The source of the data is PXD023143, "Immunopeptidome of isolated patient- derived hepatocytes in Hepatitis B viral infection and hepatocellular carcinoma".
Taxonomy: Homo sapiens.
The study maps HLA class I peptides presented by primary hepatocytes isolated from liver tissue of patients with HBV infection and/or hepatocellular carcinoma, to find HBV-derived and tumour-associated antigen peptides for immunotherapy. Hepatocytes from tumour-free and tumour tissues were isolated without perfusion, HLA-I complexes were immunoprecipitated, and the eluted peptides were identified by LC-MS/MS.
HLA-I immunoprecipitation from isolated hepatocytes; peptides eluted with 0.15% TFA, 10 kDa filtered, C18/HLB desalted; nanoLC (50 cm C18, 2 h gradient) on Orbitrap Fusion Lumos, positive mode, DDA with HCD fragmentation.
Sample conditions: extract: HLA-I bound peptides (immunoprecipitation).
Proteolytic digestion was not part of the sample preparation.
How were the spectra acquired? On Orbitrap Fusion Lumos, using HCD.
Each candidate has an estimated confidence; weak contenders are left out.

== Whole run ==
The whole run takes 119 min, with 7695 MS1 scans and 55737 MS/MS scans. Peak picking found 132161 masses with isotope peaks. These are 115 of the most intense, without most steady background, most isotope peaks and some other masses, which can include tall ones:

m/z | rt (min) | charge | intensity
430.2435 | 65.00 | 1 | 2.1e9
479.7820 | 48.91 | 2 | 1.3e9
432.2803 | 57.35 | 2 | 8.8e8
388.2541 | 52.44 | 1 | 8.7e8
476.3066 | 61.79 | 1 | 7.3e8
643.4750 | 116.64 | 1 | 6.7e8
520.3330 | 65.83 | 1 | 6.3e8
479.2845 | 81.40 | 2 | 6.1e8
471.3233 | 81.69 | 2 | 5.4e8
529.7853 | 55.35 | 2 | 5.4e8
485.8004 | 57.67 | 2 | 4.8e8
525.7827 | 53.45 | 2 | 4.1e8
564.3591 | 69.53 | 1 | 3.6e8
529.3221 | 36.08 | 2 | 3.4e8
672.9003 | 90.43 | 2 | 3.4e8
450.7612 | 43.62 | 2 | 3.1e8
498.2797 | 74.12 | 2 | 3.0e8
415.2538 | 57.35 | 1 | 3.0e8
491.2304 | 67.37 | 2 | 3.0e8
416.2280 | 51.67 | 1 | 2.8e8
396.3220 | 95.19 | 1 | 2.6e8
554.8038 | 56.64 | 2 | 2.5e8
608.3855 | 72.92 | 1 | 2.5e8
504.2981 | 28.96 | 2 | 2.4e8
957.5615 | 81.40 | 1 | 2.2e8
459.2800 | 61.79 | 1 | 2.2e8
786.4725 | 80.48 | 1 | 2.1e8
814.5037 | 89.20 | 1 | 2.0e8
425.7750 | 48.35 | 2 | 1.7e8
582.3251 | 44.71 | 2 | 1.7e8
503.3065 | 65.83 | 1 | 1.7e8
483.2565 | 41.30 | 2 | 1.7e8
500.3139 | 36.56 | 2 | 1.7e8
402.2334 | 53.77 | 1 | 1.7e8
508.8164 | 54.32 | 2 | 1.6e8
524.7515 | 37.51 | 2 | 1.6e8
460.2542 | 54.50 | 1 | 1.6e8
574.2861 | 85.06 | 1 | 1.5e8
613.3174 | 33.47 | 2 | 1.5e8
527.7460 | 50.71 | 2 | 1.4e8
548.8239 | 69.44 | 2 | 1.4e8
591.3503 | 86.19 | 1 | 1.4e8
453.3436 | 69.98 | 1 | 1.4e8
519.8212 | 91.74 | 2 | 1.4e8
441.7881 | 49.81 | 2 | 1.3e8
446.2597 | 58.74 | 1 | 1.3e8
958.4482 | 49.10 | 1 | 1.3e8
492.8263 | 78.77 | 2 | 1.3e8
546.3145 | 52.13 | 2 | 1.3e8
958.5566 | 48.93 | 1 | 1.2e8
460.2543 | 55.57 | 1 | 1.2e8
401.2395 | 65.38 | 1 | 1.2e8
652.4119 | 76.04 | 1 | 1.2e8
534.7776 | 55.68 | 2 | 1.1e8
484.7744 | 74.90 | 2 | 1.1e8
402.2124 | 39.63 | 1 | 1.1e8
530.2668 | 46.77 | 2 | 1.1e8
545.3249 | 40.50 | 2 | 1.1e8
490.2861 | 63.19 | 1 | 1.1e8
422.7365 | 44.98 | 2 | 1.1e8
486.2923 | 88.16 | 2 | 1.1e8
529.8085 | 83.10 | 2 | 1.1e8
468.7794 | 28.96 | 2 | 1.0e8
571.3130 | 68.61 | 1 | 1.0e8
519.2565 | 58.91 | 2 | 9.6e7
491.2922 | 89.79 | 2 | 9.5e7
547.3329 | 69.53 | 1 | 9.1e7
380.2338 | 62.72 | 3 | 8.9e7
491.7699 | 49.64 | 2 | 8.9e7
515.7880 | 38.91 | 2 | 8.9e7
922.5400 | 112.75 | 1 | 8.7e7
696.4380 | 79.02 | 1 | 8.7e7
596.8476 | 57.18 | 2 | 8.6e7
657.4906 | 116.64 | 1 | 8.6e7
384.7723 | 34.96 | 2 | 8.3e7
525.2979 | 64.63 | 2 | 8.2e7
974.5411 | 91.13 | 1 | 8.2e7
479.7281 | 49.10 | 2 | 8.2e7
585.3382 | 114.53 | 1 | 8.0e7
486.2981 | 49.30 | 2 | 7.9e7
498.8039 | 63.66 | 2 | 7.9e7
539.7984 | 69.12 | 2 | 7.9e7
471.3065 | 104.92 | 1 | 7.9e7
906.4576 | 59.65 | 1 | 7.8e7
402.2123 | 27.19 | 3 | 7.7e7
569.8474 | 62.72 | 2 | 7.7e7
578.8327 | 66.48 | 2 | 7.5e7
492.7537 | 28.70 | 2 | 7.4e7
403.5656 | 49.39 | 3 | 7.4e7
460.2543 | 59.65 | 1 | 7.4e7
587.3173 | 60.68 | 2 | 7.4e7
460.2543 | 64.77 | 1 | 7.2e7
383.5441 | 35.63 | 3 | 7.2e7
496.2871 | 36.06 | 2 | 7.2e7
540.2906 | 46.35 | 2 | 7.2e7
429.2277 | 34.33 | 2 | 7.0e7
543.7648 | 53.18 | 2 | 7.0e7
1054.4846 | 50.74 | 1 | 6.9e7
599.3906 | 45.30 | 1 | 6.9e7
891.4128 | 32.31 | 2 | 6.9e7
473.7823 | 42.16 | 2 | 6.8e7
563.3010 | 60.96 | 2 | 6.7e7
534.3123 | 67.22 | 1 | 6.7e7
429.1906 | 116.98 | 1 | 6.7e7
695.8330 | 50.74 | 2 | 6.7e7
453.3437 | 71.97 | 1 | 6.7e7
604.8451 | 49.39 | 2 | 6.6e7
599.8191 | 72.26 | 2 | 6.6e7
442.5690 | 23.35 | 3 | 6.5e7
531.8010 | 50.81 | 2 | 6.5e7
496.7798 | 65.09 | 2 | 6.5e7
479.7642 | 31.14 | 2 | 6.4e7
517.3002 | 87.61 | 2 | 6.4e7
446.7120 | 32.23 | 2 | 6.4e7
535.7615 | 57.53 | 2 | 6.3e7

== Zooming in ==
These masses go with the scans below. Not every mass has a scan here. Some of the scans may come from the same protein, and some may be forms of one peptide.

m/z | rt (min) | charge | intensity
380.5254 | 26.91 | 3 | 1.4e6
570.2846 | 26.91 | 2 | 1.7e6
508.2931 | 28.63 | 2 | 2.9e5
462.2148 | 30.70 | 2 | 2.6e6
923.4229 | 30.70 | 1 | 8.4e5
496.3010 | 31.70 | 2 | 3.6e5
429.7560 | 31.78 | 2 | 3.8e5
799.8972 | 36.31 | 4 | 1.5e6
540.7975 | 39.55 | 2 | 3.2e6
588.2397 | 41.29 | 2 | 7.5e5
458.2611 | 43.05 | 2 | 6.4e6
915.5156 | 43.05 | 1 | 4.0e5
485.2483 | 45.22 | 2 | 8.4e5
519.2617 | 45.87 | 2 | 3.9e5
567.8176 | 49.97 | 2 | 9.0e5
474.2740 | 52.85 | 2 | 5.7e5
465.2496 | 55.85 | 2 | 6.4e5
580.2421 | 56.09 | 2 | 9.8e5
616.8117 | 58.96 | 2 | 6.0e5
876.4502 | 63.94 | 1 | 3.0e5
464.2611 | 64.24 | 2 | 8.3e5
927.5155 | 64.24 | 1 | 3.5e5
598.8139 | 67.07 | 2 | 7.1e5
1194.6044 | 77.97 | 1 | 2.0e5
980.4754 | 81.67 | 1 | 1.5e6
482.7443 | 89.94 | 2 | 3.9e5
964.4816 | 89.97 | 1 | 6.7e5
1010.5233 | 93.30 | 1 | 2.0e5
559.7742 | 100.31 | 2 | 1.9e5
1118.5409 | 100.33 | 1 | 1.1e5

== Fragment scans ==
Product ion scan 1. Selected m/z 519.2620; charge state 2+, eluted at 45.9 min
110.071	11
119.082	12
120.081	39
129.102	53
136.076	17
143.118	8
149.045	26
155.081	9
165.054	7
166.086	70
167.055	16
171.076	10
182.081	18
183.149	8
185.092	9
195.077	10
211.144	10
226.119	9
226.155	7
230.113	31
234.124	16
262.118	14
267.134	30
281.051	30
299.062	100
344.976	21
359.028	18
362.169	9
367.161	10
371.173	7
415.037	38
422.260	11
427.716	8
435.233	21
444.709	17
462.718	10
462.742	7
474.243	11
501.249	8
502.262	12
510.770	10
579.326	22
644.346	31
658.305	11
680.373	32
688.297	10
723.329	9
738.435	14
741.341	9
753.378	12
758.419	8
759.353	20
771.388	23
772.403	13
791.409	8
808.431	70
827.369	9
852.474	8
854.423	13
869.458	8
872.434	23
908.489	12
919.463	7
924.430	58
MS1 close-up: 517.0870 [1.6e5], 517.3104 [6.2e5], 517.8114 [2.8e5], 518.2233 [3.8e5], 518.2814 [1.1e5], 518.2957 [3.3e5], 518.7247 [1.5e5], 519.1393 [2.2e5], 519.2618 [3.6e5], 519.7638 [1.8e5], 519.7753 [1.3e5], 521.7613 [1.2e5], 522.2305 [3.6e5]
Fragment annotation: 166.086 (y1 +F), 267.134 (y2 +T), 924.430 (y8), 462.718 (y8++), 211.144 (b2 +IP), 771.388 (b7), 872.434 (b8 +T), 753.378 (b7-H2O), 854.423 (b8-H2O), 427.716 (b8-H2O++), 183.149 (a2), 658.305 (internal-PKEDST), 120.081 (Imm-F)
Candidate peptides: {"IPKEDSTTF": 0.80}
Protein: LIM domain only protein 7 (LMO7, Q8WWI1), if the peptide is right

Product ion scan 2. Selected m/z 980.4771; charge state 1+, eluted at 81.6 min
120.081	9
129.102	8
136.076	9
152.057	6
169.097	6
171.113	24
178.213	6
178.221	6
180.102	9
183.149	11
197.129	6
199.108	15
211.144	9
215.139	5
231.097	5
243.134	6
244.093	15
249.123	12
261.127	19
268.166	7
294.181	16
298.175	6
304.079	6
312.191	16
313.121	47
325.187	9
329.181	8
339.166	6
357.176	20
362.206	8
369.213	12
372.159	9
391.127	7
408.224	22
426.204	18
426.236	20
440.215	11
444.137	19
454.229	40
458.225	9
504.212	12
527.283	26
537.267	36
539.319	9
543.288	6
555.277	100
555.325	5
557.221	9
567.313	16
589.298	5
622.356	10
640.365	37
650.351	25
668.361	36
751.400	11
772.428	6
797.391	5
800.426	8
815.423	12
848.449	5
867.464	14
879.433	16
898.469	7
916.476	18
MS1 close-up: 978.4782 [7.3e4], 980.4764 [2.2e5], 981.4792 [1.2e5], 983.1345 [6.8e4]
Fragment annotation: 313.121 (y2 +M[Oxidation]F), 426.204 (y3 +I), 879.433 (y8), 199.108 (b2 +TP), 312.191 (b3 +L), 369.213 (b4 +G), 426.236 (b5 +G), 555.277 (b6 +E), 668.361 (b7 +I), 249.123 (y2-CH4SO), 362.206 (y3-CH4SO), 408.224 (b5-H2O), 537.267 (b6-H2O), 650.351 (b7-H2O), 751.400 (b8-CH4SO), 797.391 (b8-H2O), 171.113 (a2), 527.283 (a6), 640.365 (a7), 916.476 (p-CH4SO), 183.149 (internal-PL-CO), 211.144 (internal-PL), 215.139 (internal-EI-CO), 243.134 (internal-EI), 244.093 (internal-GGE), 261.127 (internal-IM[Oxidation]), 268.166 (internal-PLG), 325.187 (internal-PLGG), 357.176 (internal-LGGE), 454.229 (internal-PLGGE), 567.313 (internal-PLGGEI), 120.081 (Imm-F)
Candidate peptides: {"TPLGGEIM[Oxidation]F": 0.99}
Protein: Lon protease homolog 2, peroxisomal (LONP2, Q86WA8)

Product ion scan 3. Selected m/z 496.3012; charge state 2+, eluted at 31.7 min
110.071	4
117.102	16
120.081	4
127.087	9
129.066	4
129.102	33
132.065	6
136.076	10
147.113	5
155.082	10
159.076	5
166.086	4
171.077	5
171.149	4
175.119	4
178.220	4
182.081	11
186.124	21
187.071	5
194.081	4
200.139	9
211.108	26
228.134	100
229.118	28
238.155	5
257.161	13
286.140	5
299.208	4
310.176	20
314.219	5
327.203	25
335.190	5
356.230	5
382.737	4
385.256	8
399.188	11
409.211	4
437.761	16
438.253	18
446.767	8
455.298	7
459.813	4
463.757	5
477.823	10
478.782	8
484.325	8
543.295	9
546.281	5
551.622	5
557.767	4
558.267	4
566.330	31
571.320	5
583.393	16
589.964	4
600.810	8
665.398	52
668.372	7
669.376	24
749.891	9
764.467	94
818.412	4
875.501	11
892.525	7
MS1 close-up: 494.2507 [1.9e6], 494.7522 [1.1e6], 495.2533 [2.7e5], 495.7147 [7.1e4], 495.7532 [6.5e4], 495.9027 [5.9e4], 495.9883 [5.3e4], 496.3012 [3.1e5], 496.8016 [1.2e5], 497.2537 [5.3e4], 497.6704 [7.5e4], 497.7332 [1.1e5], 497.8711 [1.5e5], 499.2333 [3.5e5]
Fragment annotation: 182.081 (y1 +Y), 310.176 (y2 +K), 566.330 (y5 +AGK), 665.398 (y6 +V), 764.467 (y7 +V), 382.737 (y7++), 892.525 (y8 +Q), 446.767 (y8++), 228.134 (b2 +VQ), 327.203 (b3 +V), 875.501 (y8-NH3), 438.253 (y8-NH3++), 211.108 (b2-NH3), 200.139 (a2), 299.208 (a3), 129.066 (internal-AG), 186.124 (internal-GK), 257.161 (internal-AGK), 314.219 (internal-GKK), 356.230 (internal-VAGK), 385.256 (internal-AGKK), 136.076 (Imm-Y)
Candidate peptides: {"VQVVAGKKY": 0.99}
Protein: Kininogen-1 (KNG1, P01042)

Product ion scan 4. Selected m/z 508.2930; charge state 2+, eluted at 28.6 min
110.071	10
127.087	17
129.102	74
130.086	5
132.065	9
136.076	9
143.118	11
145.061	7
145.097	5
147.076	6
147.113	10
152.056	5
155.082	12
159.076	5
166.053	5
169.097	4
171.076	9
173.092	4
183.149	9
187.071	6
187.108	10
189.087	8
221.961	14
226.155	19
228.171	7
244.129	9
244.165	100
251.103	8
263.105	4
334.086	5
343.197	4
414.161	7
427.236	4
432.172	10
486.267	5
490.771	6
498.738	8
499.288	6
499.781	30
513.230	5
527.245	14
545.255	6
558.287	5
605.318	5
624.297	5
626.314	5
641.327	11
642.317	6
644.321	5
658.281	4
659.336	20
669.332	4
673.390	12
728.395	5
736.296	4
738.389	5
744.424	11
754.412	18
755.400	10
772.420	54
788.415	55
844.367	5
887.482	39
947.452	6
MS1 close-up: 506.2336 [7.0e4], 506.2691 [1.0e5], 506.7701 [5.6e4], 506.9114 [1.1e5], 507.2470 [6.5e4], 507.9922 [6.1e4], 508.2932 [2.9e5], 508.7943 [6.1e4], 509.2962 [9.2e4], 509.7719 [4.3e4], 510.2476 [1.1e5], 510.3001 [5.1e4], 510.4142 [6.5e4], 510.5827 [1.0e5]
Fragment annotation: 147.113 (y1 +K), 244.165 (y2 +P), 673.390 (y6), 788.415 (y7 +D), 887.482 (y8 +V), 228.171 (b2 +KV), 343.197 (b3 +D), 558.287 (b5 +SQ), 659.336 (b6 +T), 772.420 (b7 +I), 129.102 (y1-H2O), 130.086 (y1-NH3), 226.155 (y2-H2O), 641.327 (b6-H2O), 754.412 (b7-H2O), 755.400 (b7-NH3), 744.424 (a7), 499.288 (p-H2O++), 499.781 (p-NH3++), 432.172 (internal-DSQT)
Candidate peptides: {"KVDSQTIPK": 0.99}
Protein: Receptor-type tyrosine-protein phosphatase beta (PTPRB, P23467)

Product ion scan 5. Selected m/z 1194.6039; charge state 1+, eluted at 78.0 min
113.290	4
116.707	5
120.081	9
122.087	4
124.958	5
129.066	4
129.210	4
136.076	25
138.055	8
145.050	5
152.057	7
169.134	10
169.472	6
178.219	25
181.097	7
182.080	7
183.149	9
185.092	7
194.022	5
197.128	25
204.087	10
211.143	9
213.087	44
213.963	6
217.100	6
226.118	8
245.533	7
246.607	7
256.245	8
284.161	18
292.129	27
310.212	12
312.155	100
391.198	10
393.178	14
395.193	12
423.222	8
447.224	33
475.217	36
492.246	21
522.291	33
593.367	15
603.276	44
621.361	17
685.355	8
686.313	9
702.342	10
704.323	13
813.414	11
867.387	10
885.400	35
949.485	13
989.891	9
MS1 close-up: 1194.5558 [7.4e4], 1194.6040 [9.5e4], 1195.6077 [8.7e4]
Fragment annotation: 182.080 (y1 +Y), 885.400 (y7), 197.128 (b2 +VP), 310.212 (b3 +I), 522.291 (b5 +PD), 621.361 (b6 +V), 393.178 (y3-H2O), 867.387 (y7-H2O), 169.134 (a2), 593.367 (a6), 312.155 (internal-PDV), 391.198 (internal-VYQ), 423.222 (internal-PIPD), 475.217 (internal-PDVY), 492.246 (internal-VYQT), 603.276 (internal-PDVYQ), 685.355 (internal-PIPDVY), 704.323 (internal-PDVYQT), 136.076 (Imm-Y)
Candidate peptides: {"VPIPDVYQTY": 0.99}
Protein: RNA-binding protein 47 (RBM47, A0AV96)

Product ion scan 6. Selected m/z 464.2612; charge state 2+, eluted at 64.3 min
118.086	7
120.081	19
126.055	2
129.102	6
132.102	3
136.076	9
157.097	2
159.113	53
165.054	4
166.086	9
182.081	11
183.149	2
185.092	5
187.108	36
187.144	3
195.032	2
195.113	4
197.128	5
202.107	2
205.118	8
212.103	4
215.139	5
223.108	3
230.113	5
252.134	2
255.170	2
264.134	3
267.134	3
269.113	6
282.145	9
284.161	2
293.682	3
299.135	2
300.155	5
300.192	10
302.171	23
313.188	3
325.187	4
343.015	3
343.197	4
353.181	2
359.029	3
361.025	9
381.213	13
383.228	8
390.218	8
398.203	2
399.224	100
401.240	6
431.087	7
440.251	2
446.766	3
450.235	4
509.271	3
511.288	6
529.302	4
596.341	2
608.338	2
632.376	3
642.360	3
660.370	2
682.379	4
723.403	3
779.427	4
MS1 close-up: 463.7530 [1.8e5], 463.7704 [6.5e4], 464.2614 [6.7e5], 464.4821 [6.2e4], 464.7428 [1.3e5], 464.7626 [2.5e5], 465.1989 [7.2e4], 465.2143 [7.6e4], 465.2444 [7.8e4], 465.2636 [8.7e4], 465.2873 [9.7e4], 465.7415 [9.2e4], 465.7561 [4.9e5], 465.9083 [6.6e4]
Fragment annotation: 118.086 (y1 +V), 205.118 (y2 +S), 302.171 (y3 +P), 399.224 (y4 +P), 187.108 (b2 +SV), 300.192 (b3 +L), 401.240 (b4 +T), 529.302 (b5 +Q), 723.403 (b7 +PP), 284.161 (y3-H2O), 381.213 (y4-H2O), 509.271 (y5-H2O), 383.228 (b4-H2O), 511.288 (b5-H2O), 608.338 (b6-H2O), 159.113 (a2), 157.097 (internal-PS-CO), 185.092 (internal-PS), 187.144 (internal-LT-CO), 195.113 (internal-PP), 197.128 (internal-LT-H2O), 212.103 (internal-TQ-H2O), 215.139 (internal-LT), 230.113 (internal-TQ), 264.134 (internal-PPS-H2O), 282.145 (internal-PPS), 325.187 (internal-LTQ-H2O), 343.197 (internal-LTQ), 440.251 (internal-LTQP)
Candidate peptides: {"SVLTQPPSV": 0.99}
Protein: Immunoglobulin lambda variable 1-36 (IGLV1-36, A0A0B4J1U3) (or a close relative)

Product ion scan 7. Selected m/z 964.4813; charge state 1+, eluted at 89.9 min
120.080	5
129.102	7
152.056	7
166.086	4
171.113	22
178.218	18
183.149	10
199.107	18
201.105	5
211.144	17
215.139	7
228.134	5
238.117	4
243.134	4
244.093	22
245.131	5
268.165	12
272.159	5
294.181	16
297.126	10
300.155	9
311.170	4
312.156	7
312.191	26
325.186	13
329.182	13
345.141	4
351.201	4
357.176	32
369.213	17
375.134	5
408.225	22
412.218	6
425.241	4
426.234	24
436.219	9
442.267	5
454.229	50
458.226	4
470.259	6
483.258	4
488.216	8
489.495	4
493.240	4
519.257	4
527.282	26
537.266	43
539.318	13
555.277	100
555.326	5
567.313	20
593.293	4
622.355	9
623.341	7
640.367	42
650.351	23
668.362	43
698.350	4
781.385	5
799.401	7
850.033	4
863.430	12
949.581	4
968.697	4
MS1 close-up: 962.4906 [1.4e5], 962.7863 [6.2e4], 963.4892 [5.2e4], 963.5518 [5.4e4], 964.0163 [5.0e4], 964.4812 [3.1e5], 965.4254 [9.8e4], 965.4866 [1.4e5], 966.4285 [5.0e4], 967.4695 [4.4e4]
Relative to scan 2, this peptide measures about 16.00 Da lighter. The peaks in common include scan 2's b2, b3, b4, b5, b6 and b7. Moved by the same mass: that scan's y2 to 297.126, y8 to 863.430.
Fragment annotation: 166.086 (y1 +F), 297.126 (y2 +M), 863.430 (y8), 199.107 (b2 +TP), 312.191 (b3 +L), 369.213 (b4 +G), 426.234 (b5 +G), 555.277 (b6 +E), 668.362 (b7 +I), 799.401 (b8 +M), 351.201 (b4-H2O), 408.225 (b5-H2O), 537.266 (b6-H2O), 650.351 (b7-H2O), 781.385 (b8-H2O), 171.113 (a2), 527.282 (a6), 640.367 (a7), 183.149 (internal-PL-CO), 211.144 (internal-PL), 215.139 (internal-EI-CO), 228.134 (internal-LGG), 243.134 (internal-EI), 244.093 (internal-GGE), 245.131 (internal-IM), 268.165 (internal-PLG), 300.155 (internal-GEI), 325.186 (internal-PLGG), 357.176 (internal-LGGE), 454.229 (internal-PLGGE), 567.313 (internal-PLGGEI), 120.080 (Imm-F)
Candidate peptides: {"TPLGGEIMF": 0.99}
Protein: Lon protease homolog 2, peroxisomal (LONP2, Q86WA8)

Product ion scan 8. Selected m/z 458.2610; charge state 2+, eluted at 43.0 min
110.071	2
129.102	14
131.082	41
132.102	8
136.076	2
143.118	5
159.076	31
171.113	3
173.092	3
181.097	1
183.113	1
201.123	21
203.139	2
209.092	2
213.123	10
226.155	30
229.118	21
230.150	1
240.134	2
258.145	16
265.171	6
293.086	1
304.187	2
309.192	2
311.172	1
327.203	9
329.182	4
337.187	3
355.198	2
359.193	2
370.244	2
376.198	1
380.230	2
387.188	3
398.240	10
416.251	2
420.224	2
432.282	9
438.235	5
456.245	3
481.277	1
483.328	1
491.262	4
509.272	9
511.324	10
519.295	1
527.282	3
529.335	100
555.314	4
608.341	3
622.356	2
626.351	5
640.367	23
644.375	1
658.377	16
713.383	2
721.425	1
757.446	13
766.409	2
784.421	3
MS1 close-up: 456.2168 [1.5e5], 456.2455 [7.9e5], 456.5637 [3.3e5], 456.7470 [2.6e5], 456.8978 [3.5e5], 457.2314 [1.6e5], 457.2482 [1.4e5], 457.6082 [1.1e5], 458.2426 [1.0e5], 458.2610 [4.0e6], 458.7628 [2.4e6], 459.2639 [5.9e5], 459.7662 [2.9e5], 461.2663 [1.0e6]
Fragment annotation: 132.102 (y1 +L), 203.139 (y2 +A), 304.187 (y3 +T), 432.282 (y4 +K), 529.335 (y5 +P), 265.171 (y5++), 658.377 (y6 +E), 757.446 (y7 +V), 159.076 (b2 +SA), 258.145 (b3 +V), 387.188 (b4 +E), 713.383 (b7 +PKT), 784.421 (b8 +A), 511.324 (y5-H2O), 640.367 (y6-H2O), 240.134 (b3-H2O), 766.409 (b8-H2O), 131.082 (a2), 230.150 (a3), 359.193 (a4), 143.118 (internal-AV-CO), 171.113 (internal-AV), 173.092 (internal-TA), 201.123 (internal-VE-CO), 226.155 (internal-PK), 229.118 (internal-VE), 309.192 (internal-PKT-H2O), 327.203 (internal-PKT), 337.187 (internal-EPK-H2O), 355.198 (internal-EPK), 398.240 (internal-PKTA), 456.245 (internal-EPKT)
Candidate peptides: {"SAVEPKTAL": 0.99}
Protein: LIM domain only protein 7 (LMO7, Q8WWI1)

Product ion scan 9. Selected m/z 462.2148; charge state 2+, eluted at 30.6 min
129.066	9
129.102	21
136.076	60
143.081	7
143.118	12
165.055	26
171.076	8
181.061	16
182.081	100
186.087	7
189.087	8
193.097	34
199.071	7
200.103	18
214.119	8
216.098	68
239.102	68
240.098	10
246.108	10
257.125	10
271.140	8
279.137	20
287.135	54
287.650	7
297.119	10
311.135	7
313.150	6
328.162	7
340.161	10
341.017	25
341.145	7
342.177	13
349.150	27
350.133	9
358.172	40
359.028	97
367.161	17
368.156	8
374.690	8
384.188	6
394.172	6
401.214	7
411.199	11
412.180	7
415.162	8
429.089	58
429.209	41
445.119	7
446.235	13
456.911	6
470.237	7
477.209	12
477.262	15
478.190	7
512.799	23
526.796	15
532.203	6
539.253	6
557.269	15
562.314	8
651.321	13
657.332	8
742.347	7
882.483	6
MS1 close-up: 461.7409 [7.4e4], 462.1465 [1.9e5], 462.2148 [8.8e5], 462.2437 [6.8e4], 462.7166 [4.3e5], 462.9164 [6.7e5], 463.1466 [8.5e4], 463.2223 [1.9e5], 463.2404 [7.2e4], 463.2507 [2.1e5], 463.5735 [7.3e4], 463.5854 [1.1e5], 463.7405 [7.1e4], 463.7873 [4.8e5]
Fragment annotation: 182.081 (y1 +Y), 239.102 (y2 +G), 367.161 (y3 +Q), 216.098 (b2 +SQ), 287.135 (b3 +A), 358.172 (b4 +A), 429.209 (b5 +A), 557.269 (b6 +Q), 742.347 (b8 +QG), 349.150 (y3-H2O), 350.133 (y3-NH3), 477.209 (y4-H2O), 478.190 (y4-NH3), 199.071 (b2-NH3), 340.161 (b4-H2O), 341.145 (b4-NH3), 411.199 (b5-H2O), 412.180 (b5-NH3), 539.253 (b6-H2O), 401.214 (a5), 143.081 (internal-AA), 186.087 (internal-QG), 200.103 (internal-QA), 214.119 (internal-AAA), 257.125 (internal-QQ), 271.140 (internal-QAA), 328.162 (internal-AQQ), 342.177 (internal-QAAA), 136.076 (Imm-Y)
Candidate peptides: {"SQAAAQQGY": 0.99}
Protein: RNA-binding protein EWS (EWSR1, Q01844)

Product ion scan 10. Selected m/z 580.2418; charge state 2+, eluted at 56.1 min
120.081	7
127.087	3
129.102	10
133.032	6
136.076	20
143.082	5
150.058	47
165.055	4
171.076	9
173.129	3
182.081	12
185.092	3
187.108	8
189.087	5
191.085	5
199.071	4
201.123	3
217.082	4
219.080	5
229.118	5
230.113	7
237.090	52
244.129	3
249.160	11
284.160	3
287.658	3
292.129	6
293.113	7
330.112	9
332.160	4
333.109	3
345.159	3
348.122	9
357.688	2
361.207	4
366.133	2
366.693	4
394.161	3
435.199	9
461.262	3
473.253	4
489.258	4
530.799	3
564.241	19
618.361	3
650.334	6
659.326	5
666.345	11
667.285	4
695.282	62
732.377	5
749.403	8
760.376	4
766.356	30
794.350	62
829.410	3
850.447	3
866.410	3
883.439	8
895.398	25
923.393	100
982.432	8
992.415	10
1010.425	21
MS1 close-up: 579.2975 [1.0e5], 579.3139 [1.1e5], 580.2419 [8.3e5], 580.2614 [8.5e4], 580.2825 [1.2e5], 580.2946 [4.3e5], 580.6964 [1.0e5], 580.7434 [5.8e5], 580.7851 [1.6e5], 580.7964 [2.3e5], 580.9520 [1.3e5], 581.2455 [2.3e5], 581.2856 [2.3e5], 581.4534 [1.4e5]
Fragment annotation: 150.058 (y1 +M), 237.090 (y2 +S), 366.133 (y3 +E), 435.199 (b3 +RYD), 564.241 (b4 +E), 695.282 (b5 +M), 794.350 (b6 +V), 923.393 (b7 +E), 1010.425 (b8 +S), 219.080 (y2-H2O), 348.122 (y3-H2O), 992.415 (b8-H2O), 667.285 (a5), 766.356 (a6), 895.398 (a7), 982.432 (a8), 189.087 (internal-ES-CO), 199.071 (internal-ES-H2O), 201.123 (internal-VE-CO), 217.082 (internal-ES), 229.118 (internal-VE), 136.076 (Imm-Y)
Candidate peptides: {"RYDEMVESM": 0.99}
Protein: 14-3-3 protein epsilon (YWHAE, P62258)

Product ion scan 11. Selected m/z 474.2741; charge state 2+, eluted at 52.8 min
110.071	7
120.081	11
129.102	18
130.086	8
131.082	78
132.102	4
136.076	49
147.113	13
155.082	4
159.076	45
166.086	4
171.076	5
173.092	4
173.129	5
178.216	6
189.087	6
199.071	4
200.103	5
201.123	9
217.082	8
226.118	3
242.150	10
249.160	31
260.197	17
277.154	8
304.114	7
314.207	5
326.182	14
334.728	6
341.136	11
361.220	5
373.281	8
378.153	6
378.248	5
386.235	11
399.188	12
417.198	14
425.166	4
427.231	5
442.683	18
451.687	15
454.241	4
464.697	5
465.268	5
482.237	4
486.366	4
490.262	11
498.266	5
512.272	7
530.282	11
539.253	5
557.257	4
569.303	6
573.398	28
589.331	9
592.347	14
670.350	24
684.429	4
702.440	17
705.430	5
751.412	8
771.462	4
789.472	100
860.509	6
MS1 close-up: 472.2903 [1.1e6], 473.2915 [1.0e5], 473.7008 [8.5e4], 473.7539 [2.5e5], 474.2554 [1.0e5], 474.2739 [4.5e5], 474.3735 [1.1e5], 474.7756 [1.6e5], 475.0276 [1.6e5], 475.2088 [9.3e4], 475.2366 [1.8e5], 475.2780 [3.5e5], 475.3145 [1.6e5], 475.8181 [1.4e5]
Fragment annotation: 147.113 (y1 +K), 260.197 (y2 +L), 373.281 (y3 +I), 486.366 (y4 +L), 573.398 (y5 +S), 702.440 (y6 +E), 789.472 (y7 +S), 860.509 (y8 +A), 159.076 (b2 +SA), 129.102 (y1-H2O), 130.086 (y1-NH3), 684.429 (y6-H2O), 771.462 (y7-H2O), 386.235 (y7-H2O++), 557.257 (b6-H2O), 131.082 (a2), 465.268 (p-H2O++), 173.129 (internal-SL-CO), 189.087 (internal-SE-CO), 199.071 (internal-SE-H2O), 201.123 (internal-SL), 217.082 (internal-SE), 304.114 (internal-SES), 314.207 (internal-SLI), 417.198 (internal-SESL)
Candidate peptides: {"SASESLILK": 0.99}
Protein: E3 ubiquitin-protein ligase MYCBP2 (MYCBP2, O75592)
Likely also present: YLTAATHGL (2+), giving 132.102 (y1), 277.154 (b2), 326.182 (y3), 427.231 (y4), 498.266 (y5), 569.303 (y6), 670.350 (y7)

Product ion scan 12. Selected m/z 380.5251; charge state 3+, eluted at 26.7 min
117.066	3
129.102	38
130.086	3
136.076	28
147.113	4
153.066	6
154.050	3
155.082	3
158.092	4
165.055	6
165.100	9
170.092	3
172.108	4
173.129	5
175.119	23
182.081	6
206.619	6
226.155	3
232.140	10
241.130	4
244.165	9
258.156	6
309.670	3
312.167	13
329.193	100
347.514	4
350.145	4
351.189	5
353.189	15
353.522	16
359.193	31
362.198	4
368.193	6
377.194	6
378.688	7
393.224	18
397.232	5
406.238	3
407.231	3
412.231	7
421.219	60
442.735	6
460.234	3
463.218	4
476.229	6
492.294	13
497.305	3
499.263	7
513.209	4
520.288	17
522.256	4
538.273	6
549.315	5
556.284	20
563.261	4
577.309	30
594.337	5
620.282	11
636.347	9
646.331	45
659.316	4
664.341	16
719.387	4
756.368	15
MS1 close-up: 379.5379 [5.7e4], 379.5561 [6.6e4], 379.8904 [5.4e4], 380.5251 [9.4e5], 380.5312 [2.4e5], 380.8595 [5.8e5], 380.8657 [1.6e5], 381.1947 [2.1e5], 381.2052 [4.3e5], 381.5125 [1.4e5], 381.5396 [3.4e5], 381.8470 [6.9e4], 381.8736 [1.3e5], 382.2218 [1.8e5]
Fragment annotation: 175.119 (y1 +R), 232.140 (y2 +G), 329.193 (y3 +P), 165.100 (y3++), 476.229 (y4 +M[Oxidation]), 563.261 (y5 +S), 620.282 (y6 +G), 258.156 (b2 +RT), 421.219 (b3 +Y), 520.288 (b4 +V), 577.309 (b5 +G), 664.341 (b6 +S), 158.092 (y1-NH3), 312.167 (y3-NH3), 412.231 (y4-CH4SO), 499.263 (y5-CH4SO), 556.284 (y6-CH4SO), 241.130 (b2-NH3), 646.331 (b6-H2O), 393.224 (a3), 492.294 (a4), 549.315 (a5), 636.347 (a6), 359.193 (p-CH4SO+++), 155.082 (internal-PG), 136.076 (Imm-Y)
Candidate peptides: {"RTYVGSM[Oxidation]PGR": 0.99}
Protein: Lon protease homolog 2, peroxisomal (LONP2, Q86WA8)

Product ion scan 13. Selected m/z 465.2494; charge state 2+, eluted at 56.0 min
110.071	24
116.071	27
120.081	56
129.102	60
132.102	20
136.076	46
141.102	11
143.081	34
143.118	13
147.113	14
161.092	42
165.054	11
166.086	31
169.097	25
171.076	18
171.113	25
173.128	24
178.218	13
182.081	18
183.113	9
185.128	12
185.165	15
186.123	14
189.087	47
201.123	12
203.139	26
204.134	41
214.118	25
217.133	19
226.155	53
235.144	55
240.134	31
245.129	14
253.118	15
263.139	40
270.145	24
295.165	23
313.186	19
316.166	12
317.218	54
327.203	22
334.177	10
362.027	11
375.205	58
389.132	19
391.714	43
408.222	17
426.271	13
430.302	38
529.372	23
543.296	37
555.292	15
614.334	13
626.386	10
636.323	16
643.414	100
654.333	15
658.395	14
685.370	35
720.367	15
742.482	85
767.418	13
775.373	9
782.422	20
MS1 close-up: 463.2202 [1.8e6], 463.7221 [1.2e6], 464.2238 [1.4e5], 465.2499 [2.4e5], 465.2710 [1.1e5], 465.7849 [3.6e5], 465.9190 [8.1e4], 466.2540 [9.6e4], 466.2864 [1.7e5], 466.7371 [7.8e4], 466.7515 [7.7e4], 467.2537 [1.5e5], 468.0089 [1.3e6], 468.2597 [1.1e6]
Fragment annotation: 375.205 (y3 +PKM), 543.296 (y5 +PA), 614.334 (y6 +A), 685.370 (y7 +A), 782.422 (y8 +P), 391.714 (y8++), 245.129 (b2 +FP), 316.166 (b3 +A), 555.292 (b6 +APA), 217.133 (a2), 120.081 (Imm-F)
Candidate peptides: {"FPAAPAPKM": 0.99}
Protein: RNA-binding protein 47 (RBM47, A0AV96)
Likely also present: STVNVILGK (2+), giving 147.113 (y1), 189.087 (b2), 204.134 (y2), 317.218 (y3), 430.302 (y4), 529.372 (y5), 643.414 (y6), 742.482 (y7)

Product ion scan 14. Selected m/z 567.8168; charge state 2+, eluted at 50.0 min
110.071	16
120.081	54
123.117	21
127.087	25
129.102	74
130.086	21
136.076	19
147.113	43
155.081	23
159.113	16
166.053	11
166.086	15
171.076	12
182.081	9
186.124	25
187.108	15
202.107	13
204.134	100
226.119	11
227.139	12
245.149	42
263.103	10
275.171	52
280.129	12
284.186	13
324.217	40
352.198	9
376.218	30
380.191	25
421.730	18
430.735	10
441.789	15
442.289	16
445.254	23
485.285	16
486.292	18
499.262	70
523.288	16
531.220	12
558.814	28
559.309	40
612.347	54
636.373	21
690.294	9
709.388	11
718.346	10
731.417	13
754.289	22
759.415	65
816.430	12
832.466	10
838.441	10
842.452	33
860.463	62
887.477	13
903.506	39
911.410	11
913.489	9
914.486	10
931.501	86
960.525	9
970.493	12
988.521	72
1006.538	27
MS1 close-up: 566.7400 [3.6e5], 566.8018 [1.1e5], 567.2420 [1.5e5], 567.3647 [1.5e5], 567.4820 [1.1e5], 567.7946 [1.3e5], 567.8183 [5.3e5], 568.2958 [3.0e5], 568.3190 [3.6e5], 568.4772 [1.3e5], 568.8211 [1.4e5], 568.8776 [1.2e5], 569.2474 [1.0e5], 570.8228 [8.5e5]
Fragment annotation: 147.113 (y1 +K), 204.134 (y2 +G), 275.171 (y3 +A), 376.218 (y4 +T), 523.288 (y5 +F), 636.373 (y6 +I), 499.262 (b4), 612.347 (b5 +I), 759.415 (b6 +F), 860.463 (b7 +T), 430.735 (b7++), 931.501 (b8 +A), 988.521 (b9 +G), 129.102 (y1-H2O), 130.086 (y1-NH3), 186.124 (y2-H2O), 187.108 (y2-NH3), 842.452 (b7-H2O), 421.730 (b7-H2O++), 913.489 (b8-H2O), 731.417 (a6), 832.466 (a7), 903.506 (a8), 960.525 (a9), 558.814 (p-H2O++), 559.309 (p-NH3++), 120.081 (Imm-F), 914.486 (b8-H2O isotope)
Candidate peptides: {"RVQDIFTAGK": 0.99}
Protein: Large neutral amino acids transporter small subunit 2 (SLC7A8, Q9UHI5)

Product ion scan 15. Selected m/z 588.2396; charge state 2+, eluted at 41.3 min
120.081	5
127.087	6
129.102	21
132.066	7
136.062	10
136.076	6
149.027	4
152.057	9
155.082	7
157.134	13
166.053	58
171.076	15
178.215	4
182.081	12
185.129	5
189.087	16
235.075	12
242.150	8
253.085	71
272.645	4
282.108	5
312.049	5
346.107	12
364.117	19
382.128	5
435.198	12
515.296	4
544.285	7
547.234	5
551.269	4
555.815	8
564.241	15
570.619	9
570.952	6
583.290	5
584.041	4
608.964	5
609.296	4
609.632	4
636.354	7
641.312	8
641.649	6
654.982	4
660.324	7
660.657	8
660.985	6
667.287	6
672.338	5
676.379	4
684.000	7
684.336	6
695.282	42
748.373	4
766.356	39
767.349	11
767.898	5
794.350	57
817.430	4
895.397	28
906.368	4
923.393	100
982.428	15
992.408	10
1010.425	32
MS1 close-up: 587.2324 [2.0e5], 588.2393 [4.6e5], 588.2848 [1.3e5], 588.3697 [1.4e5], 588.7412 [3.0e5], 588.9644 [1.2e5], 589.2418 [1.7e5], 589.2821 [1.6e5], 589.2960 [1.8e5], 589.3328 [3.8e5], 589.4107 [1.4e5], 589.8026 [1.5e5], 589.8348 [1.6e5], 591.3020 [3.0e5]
Relative to scan 10, this peptide measures about 16.00 Da heavier. Recurring here: scan 10's b3, b4, b5, b6, b7 and b8. Shifted by that mass: scan 10's y1 to 166.053, y2 to 253.085, y3 to 382.128.
Fragment annotation: 166.053 (y1 +M[Oxidation]), 253.085 (y2 +S), 382.128 (y3 +E), 435.198 (b3 +RYD), 564.241 (b4 +E), 695.282 (b5 +M), 794.350 (b6 +V), 923.393 (b7 +E), 1010.425 (b8 +S), 189.087 (y2-CH4SO), 235.075 (y2-H2O), 364.117 (y3-H2O), 906.368 (b7-NH3), 992.408 (b8-H2O), 667.287 (a5), 766.356 (a6), 895.397 (a7), 982.428 (a8), 136.076 (Imm-Y)
Candidate peptides: {"RYDEMVESM[Oxidation]": 0.99}
Protein: 14-3-3 protein epsilon (YWHAE, P62258)

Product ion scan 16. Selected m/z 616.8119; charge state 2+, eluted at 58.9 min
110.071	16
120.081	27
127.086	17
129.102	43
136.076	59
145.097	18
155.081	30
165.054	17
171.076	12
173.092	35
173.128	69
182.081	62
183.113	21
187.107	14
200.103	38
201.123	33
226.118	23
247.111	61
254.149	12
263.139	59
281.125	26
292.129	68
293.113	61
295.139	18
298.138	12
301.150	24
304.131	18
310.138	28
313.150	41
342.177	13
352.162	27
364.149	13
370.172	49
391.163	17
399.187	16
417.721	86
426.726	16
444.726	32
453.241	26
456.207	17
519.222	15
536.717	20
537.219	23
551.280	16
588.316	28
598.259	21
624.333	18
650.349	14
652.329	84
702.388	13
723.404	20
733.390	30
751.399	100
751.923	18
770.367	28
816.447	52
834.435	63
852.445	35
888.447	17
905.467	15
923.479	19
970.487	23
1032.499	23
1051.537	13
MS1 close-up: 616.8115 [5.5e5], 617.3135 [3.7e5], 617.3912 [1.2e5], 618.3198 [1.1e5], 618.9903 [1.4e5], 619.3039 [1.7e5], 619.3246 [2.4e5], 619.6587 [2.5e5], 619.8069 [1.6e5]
Fragment annotation: 182.081 (y1 +Y), 310.138 (y2 +Q), 834.435 (y8), 399.187 (b4), 456.207 (b5 +G), 652.329 (b7 +PV), 751.399 (b8 +V), 852.445 (b9 +T), 923.479 (b10 +A), 1051.537 (b11 +Q), 292.129 (y2-H2O), 293.113 (y2-NH3), 364.149 (y3-NH3), 733.390 (b8-H2O), 905.467 (b10-H2O), 624.333 (a7), 723.404 (a8), 254.149 (internal-GPV), 298.138 (internal-PAE), 301.150 (internal-TAQ), 551.280 (internal-PAEGPV), 136.076 (Imm-Y)
Candidate peptides: {"TPAEGPVVTAQY": 0.98}
Protein: Kininogen-1 (KNG1, P01042)

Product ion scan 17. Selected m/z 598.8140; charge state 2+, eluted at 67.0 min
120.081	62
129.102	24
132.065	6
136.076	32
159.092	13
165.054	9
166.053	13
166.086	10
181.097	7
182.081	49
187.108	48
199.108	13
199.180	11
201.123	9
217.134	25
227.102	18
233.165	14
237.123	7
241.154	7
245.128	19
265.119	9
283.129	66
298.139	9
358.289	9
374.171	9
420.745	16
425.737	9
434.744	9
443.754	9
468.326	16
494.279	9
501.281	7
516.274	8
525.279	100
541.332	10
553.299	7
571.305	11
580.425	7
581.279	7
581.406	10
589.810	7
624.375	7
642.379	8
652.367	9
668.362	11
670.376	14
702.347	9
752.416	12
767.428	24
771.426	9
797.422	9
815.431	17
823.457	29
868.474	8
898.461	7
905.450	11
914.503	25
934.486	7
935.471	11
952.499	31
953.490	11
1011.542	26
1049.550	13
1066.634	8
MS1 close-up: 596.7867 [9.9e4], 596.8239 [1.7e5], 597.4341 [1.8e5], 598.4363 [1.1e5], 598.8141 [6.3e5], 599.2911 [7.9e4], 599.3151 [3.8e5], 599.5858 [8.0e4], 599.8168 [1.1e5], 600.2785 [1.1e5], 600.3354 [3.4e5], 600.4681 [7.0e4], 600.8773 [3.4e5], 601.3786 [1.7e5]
Fragment annotation: 182.081 (y1 +Y), 283.129 (y2 +T), 752.416 (y6), 823.457 (y7 +A), 952.499 (y8 +E), 1049.550 (y9 +P), 525.279 (y9++), 245.128 (b2 +FP), 374.171 (b3 +E), 702.347 (b6 +AEK), 815.431 (b7 +L), 914.503 (b8 +V), 265.119 (y2-H2O), 934.486 (y8-H2O), 935.471 (y8-NH3), 516.274 (y9-H2O++), 797.422 (b7-H2O), 217.134 (a2), 589.810 (p-H2O++), 199.108 (internal-PE-CO), 201.123 (internal-VT), 227.102 (internal-PE), 298.139 (internal-PEA), 668.362 (internal-PEAEKL), 120.081 (Imm-F), 136.076 (Imm-Y)
Candidate peptides: {"FPEAEKLVTY": 0.99}
Protein: TBC1 domain family member 8 (TBC1D8, O95759)

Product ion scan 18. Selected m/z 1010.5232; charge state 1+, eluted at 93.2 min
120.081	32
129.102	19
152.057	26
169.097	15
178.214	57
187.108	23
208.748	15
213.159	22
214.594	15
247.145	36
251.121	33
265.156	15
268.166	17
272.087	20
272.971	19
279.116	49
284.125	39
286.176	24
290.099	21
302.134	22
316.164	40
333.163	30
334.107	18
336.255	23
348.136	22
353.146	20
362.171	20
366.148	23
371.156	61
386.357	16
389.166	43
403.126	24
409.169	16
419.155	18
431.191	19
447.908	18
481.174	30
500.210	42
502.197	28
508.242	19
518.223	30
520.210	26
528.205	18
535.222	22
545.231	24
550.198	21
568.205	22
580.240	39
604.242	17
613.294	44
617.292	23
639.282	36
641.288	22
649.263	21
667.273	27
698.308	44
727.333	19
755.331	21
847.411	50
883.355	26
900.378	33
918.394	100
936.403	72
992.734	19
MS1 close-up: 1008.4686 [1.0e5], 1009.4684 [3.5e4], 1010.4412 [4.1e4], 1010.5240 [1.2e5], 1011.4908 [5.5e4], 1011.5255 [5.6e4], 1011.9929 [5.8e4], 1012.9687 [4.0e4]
Fragment annotation: 279.116 (b2 +FM), 366.148 (b3 +S), 481.174 (b4 +D), 568.205 (b5 +S), 667.273 (b6 +V), 550.198 (b5-H2O), 649.263 (b6-H2O), 251.121 (a2), 639.282 (a6), 120.081 (Imm-F)
Candidate peptides: {"FMSDSVVLL": 0.90}
Protein: Integrin alpha-9 (ITGA9, Q13797)

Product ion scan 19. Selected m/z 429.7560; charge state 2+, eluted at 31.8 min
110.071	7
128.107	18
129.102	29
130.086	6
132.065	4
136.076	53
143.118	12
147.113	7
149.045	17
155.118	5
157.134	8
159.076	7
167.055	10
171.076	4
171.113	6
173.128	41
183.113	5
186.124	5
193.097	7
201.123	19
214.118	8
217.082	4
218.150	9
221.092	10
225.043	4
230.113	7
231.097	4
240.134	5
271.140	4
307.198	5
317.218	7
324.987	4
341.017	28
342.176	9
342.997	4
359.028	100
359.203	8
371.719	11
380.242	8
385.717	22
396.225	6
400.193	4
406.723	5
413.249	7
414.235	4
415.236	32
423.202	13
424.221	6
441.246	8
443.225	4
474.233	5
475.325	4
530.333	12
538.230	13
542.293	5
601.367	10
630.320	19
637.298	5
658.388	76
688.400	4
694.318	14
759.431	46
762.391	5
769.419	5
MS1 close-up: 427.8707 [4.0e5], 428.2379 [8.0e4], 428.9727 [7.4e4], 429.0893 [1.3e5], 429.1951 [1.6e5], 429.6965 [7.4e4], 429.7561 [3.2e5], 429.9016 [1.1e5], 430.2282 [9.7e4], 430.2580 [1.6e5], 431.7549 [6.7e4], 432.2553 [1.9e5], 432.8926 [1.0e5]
Fragment annotation: 147.113 (y1 +K), 218.150 (y2 +A), 317.218 (y3 +V), 530.333 (y5 +VN), 601.367 (y6 +A), 658.388 (y7 +G), 759.431 (y8 +T), 201.123 (b2 +VT), 542.293 (b6), 129.102 (y1-H2O), 130.086 (y1-NH3), 413.249 (y4-H2O), 414.235 (y4-NH3), 183.113 (b2-H2O), 240.134 (b3-H2O), 173.128 (a2), 230.113 (internal-TGA), 342.176 (internal-GAVN)
Candidate peptides: {"VTGAVNVAK": 0.99}
Protein: Perilipin-4 (PLIN4, Q96Q06)

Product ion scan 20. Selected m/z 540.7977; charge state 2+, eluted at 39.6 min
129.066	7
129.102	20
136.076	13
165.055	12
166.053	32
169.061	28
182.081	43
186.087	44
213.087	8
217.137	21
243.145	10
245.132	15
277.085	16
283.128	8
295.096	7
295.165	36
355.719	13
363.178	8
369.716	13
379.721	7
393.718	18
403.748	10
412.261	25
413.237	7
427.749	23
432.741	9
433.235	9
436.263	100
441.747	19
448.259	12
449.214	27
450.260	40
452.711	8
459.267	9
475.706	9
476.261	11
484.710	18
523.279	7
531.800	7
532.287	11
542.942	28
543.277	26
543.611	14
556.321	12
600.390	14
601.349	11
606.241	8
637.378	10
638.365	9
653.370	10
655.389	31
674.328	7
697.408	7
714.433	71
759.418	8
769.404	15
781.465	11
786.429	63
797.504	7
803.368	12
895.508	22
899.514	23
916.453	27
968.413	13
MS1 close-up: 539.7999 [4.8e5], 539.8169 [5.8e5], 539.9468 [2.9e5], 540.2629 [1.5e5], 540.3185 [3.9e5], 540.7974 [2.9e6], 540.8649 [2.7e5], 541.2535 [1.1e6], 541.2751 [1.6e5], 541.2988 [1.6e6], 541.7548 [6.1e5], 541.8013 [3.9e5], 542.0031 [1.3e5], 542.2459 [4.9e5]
Fragment annotation: 182.081 (y1 +Y), 295.165 (y2 +I), 653.370 (y5 +KVM), 781.465 (y6 +K), 895.508 (y7 +N), 448.259 (y7++), 186.087 (b2 +GQ), 556.321 (b5 +NKK), 655.389 (b6 +V), 786.429 (b7 +M), 393.718 (b7++), 899.514 (b8 +I), 450.260 (b8++), 169.061 (b2-NH3), 637.378 (b6-H2O), 638.365 (b6-NH3), 769.404 (b7-NH3), 441.747 (b8-NH3++), 532.287 (p-NH3++), 136.076 (Imm-Y)
Candidate peptides: {"GQNKKVMIY": 0.99}
Protein: Chromodomain-helicase-DNA-binding protein 4 (CHD4, Q14839) (or a close relative)

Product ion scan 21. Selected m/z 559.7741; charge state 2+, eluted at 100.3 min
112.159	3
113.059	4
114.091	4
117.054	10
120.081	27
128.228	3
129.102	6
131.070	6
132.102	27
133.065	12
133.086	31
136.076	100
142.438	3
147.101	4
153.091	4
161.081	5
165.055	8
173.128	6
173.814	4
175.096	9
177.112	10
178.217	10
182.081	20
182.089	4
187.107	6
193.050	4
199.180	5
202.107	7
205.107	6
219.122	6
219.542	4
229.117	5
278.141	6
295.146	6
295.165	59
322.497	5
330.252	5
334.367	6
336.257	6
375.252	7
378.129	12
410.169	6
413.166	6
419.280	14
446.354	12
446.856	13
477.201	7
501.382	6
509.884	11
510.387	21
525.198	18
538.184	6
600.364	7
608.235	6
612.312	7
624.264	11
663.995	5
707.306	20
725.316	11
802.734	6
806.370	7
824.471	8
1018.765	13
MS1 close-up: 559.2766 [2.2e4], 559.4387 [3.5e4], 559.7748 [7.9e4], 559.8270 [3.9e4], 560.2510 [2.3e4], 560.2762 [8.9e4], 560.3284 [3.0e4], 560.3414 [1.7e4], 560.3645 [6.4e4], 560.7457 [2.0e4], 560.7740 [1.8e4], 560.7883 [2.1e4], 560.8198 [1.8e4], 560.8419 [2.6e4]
Fragment annotation: 132.102 (y1 +L), 295.165 (y2 +Y), 295.146 (b2 +FF), 410.169 (b3 +D), 525.198 (b4 +D), 624.264 (b5 +V), 725.316 (b6 +T), 114.091 (y1-H2O), 707.306 (b6-H2O), 806.370 (b7-H2O), 378.129 (internal-FDD), 477.201 (internal-FDDV), 120.081 (Imm-F), 136.076 (Imm-Y)
Candidate peptides: {"FFDDVTVYL": 0.99}
Protein: Serine/threonine-protein kinase LMTK1 (AATK, Q6ZMQ8) (or a close relative)

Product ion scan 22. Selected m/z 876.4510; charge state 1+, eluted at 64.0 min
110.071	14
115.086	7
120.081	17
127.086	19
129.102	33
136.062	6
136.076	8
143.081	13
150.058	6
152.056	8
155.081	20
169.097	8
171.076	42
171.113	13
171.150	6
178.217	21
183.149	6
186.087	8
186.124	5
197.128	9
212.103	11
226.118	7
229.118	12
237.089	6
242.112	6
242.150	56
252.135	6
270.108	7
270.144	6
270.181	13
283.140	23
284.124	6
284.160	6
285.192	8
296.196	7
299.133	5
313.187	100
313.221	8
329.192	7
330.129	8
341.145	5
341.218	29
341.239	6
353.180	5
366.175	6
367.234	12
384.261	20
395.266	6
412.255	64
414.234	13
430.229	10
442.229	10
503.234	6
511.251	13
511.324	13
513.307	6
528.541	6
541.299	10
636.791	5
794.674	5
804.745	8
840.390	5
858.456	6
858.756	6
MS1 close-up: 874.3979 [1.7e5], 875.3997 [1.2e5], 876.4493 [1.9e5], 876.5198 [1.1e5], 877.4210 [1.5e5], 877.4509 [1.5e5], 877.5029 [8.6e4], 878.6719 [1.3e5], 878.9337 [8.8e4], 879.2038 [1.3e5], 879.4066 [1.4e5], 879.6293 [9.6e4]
Fragment annotation: 150.058 (y1 +M), 237.089 (y2 +S), 143.081 (b2 +AA), 242.150 (b3 +V), 313.187 (b4 +A), 412.255 (b5 +V), 511.324 (b6 +V), 115.086 (a2), 285.192 (a4), 384.261 (a5), 270.181 (internal-VAV), 341.218 (internal-AVAV)
Candidate peptides: {"AAVAVVESM": 0.99}
Protein: Chromodomain-helicase-DNA-binding protein 4 (CHD4, Q14839)

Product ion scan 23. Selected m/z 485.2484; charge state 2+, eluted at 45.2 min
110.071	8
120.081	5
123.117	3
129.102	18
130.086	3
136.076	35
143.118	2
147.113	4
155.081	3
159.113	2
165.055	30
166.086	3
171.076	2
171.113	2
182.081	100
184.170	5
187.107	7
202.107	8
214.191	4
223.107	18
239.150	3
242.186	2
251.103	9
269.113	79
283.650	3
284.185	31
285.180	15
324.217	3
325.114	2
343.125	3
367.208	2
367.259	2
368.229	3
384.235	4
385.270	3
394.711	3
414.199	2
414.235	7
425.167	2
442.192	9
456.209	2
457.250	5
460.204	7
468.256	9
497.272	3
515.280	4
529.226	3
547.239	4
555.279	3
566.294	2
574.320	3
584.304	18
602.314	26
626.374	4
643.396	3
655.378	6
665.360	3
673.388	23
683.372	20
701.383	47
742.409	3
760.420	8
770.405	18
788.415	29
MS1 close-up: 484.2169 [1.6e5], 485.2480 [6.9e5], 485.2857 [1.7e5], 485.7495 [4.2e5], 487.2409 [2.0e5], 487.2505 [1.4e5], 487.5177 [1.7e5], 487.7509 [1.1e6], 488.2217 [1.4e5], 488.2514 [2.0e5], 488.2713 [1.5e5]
Fragment annotation: 182.081 (y1 +Y), 269.113 (y2 +S), 242.186 (b2 +KI), 414.235 (b4 +GD), 515.280 (b5 +T), 602.314 (b6 +S), 701.383 (b7 +V), 788.415 (b8 +S), 394.711 (b8++), 251.103 (y2-H2O), 497.272 (b5-H2O), 584.304 (b6-H2O), 683.372 (b7-H2O), 770.405 (b8-H2O), 214.191 (a2), 574.320 (a6), 673.388 (a7), 760.420 (a8), 143.118 (internal-IG-CO), 159.113 (internal-SV-CO), 171.113 (internal-IG), 187.107 (internal-SV), 136.076 (Imm-Y)
Candidate peptides: {"KIGDTSVSY": 0.99}
Protein: Lamin-B1 (LMNB1, P20700)

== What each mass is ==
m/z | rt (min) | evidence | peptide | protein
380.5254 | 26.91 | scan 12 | RTYVGSM[Oxidation]PGR | LONP2
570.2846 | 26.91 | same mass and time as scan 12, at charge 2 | RTYVGSM[Oxidation]PGR | LONP2
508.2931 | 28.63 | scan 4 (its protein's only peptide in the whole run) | KVDSQTIPK | PTPRB (rests on one peptide)
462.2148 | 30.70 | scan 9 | SQAAAQQGY | EWSR1
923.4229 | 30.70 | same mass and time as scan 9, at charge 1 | SQAAAQQGY | EWSR1
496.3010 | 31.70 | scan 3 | VQVVAGKKY | KNG1
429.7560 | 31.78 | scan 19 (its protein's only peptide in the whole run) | VTGAVNVAK | PLIN4 (rests on one peptide)
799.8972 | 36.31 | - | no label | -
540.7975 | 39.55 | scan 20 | GQNKKVMIY | CHD4 (or a close relative)
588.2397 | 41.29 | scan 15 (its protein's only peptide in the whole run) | RYDEMVESM[Oxidation] | YWHAE (rests on one peptide)
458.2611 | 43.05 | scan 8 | SAVEPKTAL | LMO7
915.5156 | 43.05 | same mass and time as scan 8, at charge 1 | SAVEPKTAL | LMO7
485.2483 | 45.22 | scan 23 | KIGDTSVSY | LMNB1
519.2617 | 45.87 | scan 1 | IPKEDSTTF (uncertain) | LMO7, if the peptide is right
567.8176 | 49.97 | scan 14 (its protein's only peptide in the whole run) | RVQDIFTAGK | SLC7A8 (rests on one peptide)
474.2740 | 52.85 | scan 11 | SASESLILK | MYCBP2
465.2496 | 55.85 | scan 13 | FPAAPAPKM | RBM47
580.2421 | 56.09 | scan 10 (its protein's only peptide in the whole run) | RYDEMVESM | YWHAE (rests on one peptide)
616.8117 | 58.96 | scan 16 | TPAEGPVVTAQY | KNG1
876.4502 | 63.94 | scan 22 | AAVAVVESM | CHD4
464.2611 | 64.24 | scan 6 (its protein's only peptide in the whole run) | SVLTQPPSV | IGLV1-36 (or a close relative) (rests on one peptide)
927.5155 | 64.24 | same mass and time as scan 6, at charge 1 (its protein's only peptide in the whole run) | SVLTQPPSV | IGLV1-36 (or a close relative) (rests on one peptide)
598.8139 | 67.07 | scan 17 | FPEAEKLVTY | TBC1D8
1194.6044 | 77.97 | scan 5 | VPIPDVYQTY | RBM47
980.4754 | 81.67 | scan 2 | TPLGGEIM[Oxidation]F | LONP2
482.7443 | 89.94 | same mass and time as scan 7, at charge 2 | TPLGGEIMF | LONP2
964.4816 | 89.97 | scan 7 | TPLGGEIMF | LONP2
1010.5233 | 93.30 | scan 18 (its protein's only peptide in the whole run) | FMSDSVVLL | ITGA9 (rests on one peptide)
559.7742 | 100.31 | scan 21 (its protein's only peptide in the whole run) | FFDDVTVYL | AATK (or a close relative) (rests on one peptide)
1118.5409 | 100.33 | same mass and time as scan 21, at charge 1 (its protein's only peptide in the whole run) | FFDDVTVYL | AATK (or a close relative) (rests on one peptide)

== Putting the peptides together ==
- Scans 2, 7 and 12: 2 peptides of Lon protease homolog 2, peroxisomal (LONP2, Q86WA8). These scans cover residues 415-424 and 663-671 of its 852 residues.
- Scans 3 and 16: 2 peptides of Kininogen-1 (KNG1, P01042). These scans cover residues 129-140 and 309-317 of its 644 residues.
- Scans 5 and 13: 2 peptides of RNA-binding protein 47 (RBM47, A0AV96). These scans cover residues 456-464 and 584-593 of its 593 residues.
- Scans 20 and 22: 2 peptides of Chromodomain-helicase-DNA-binding protein 4 (CHD4, Q14839). These scans cover residues 232-240 and 1164-1172 of its 1912 residues. 1 of the peptides could also come from a close relative.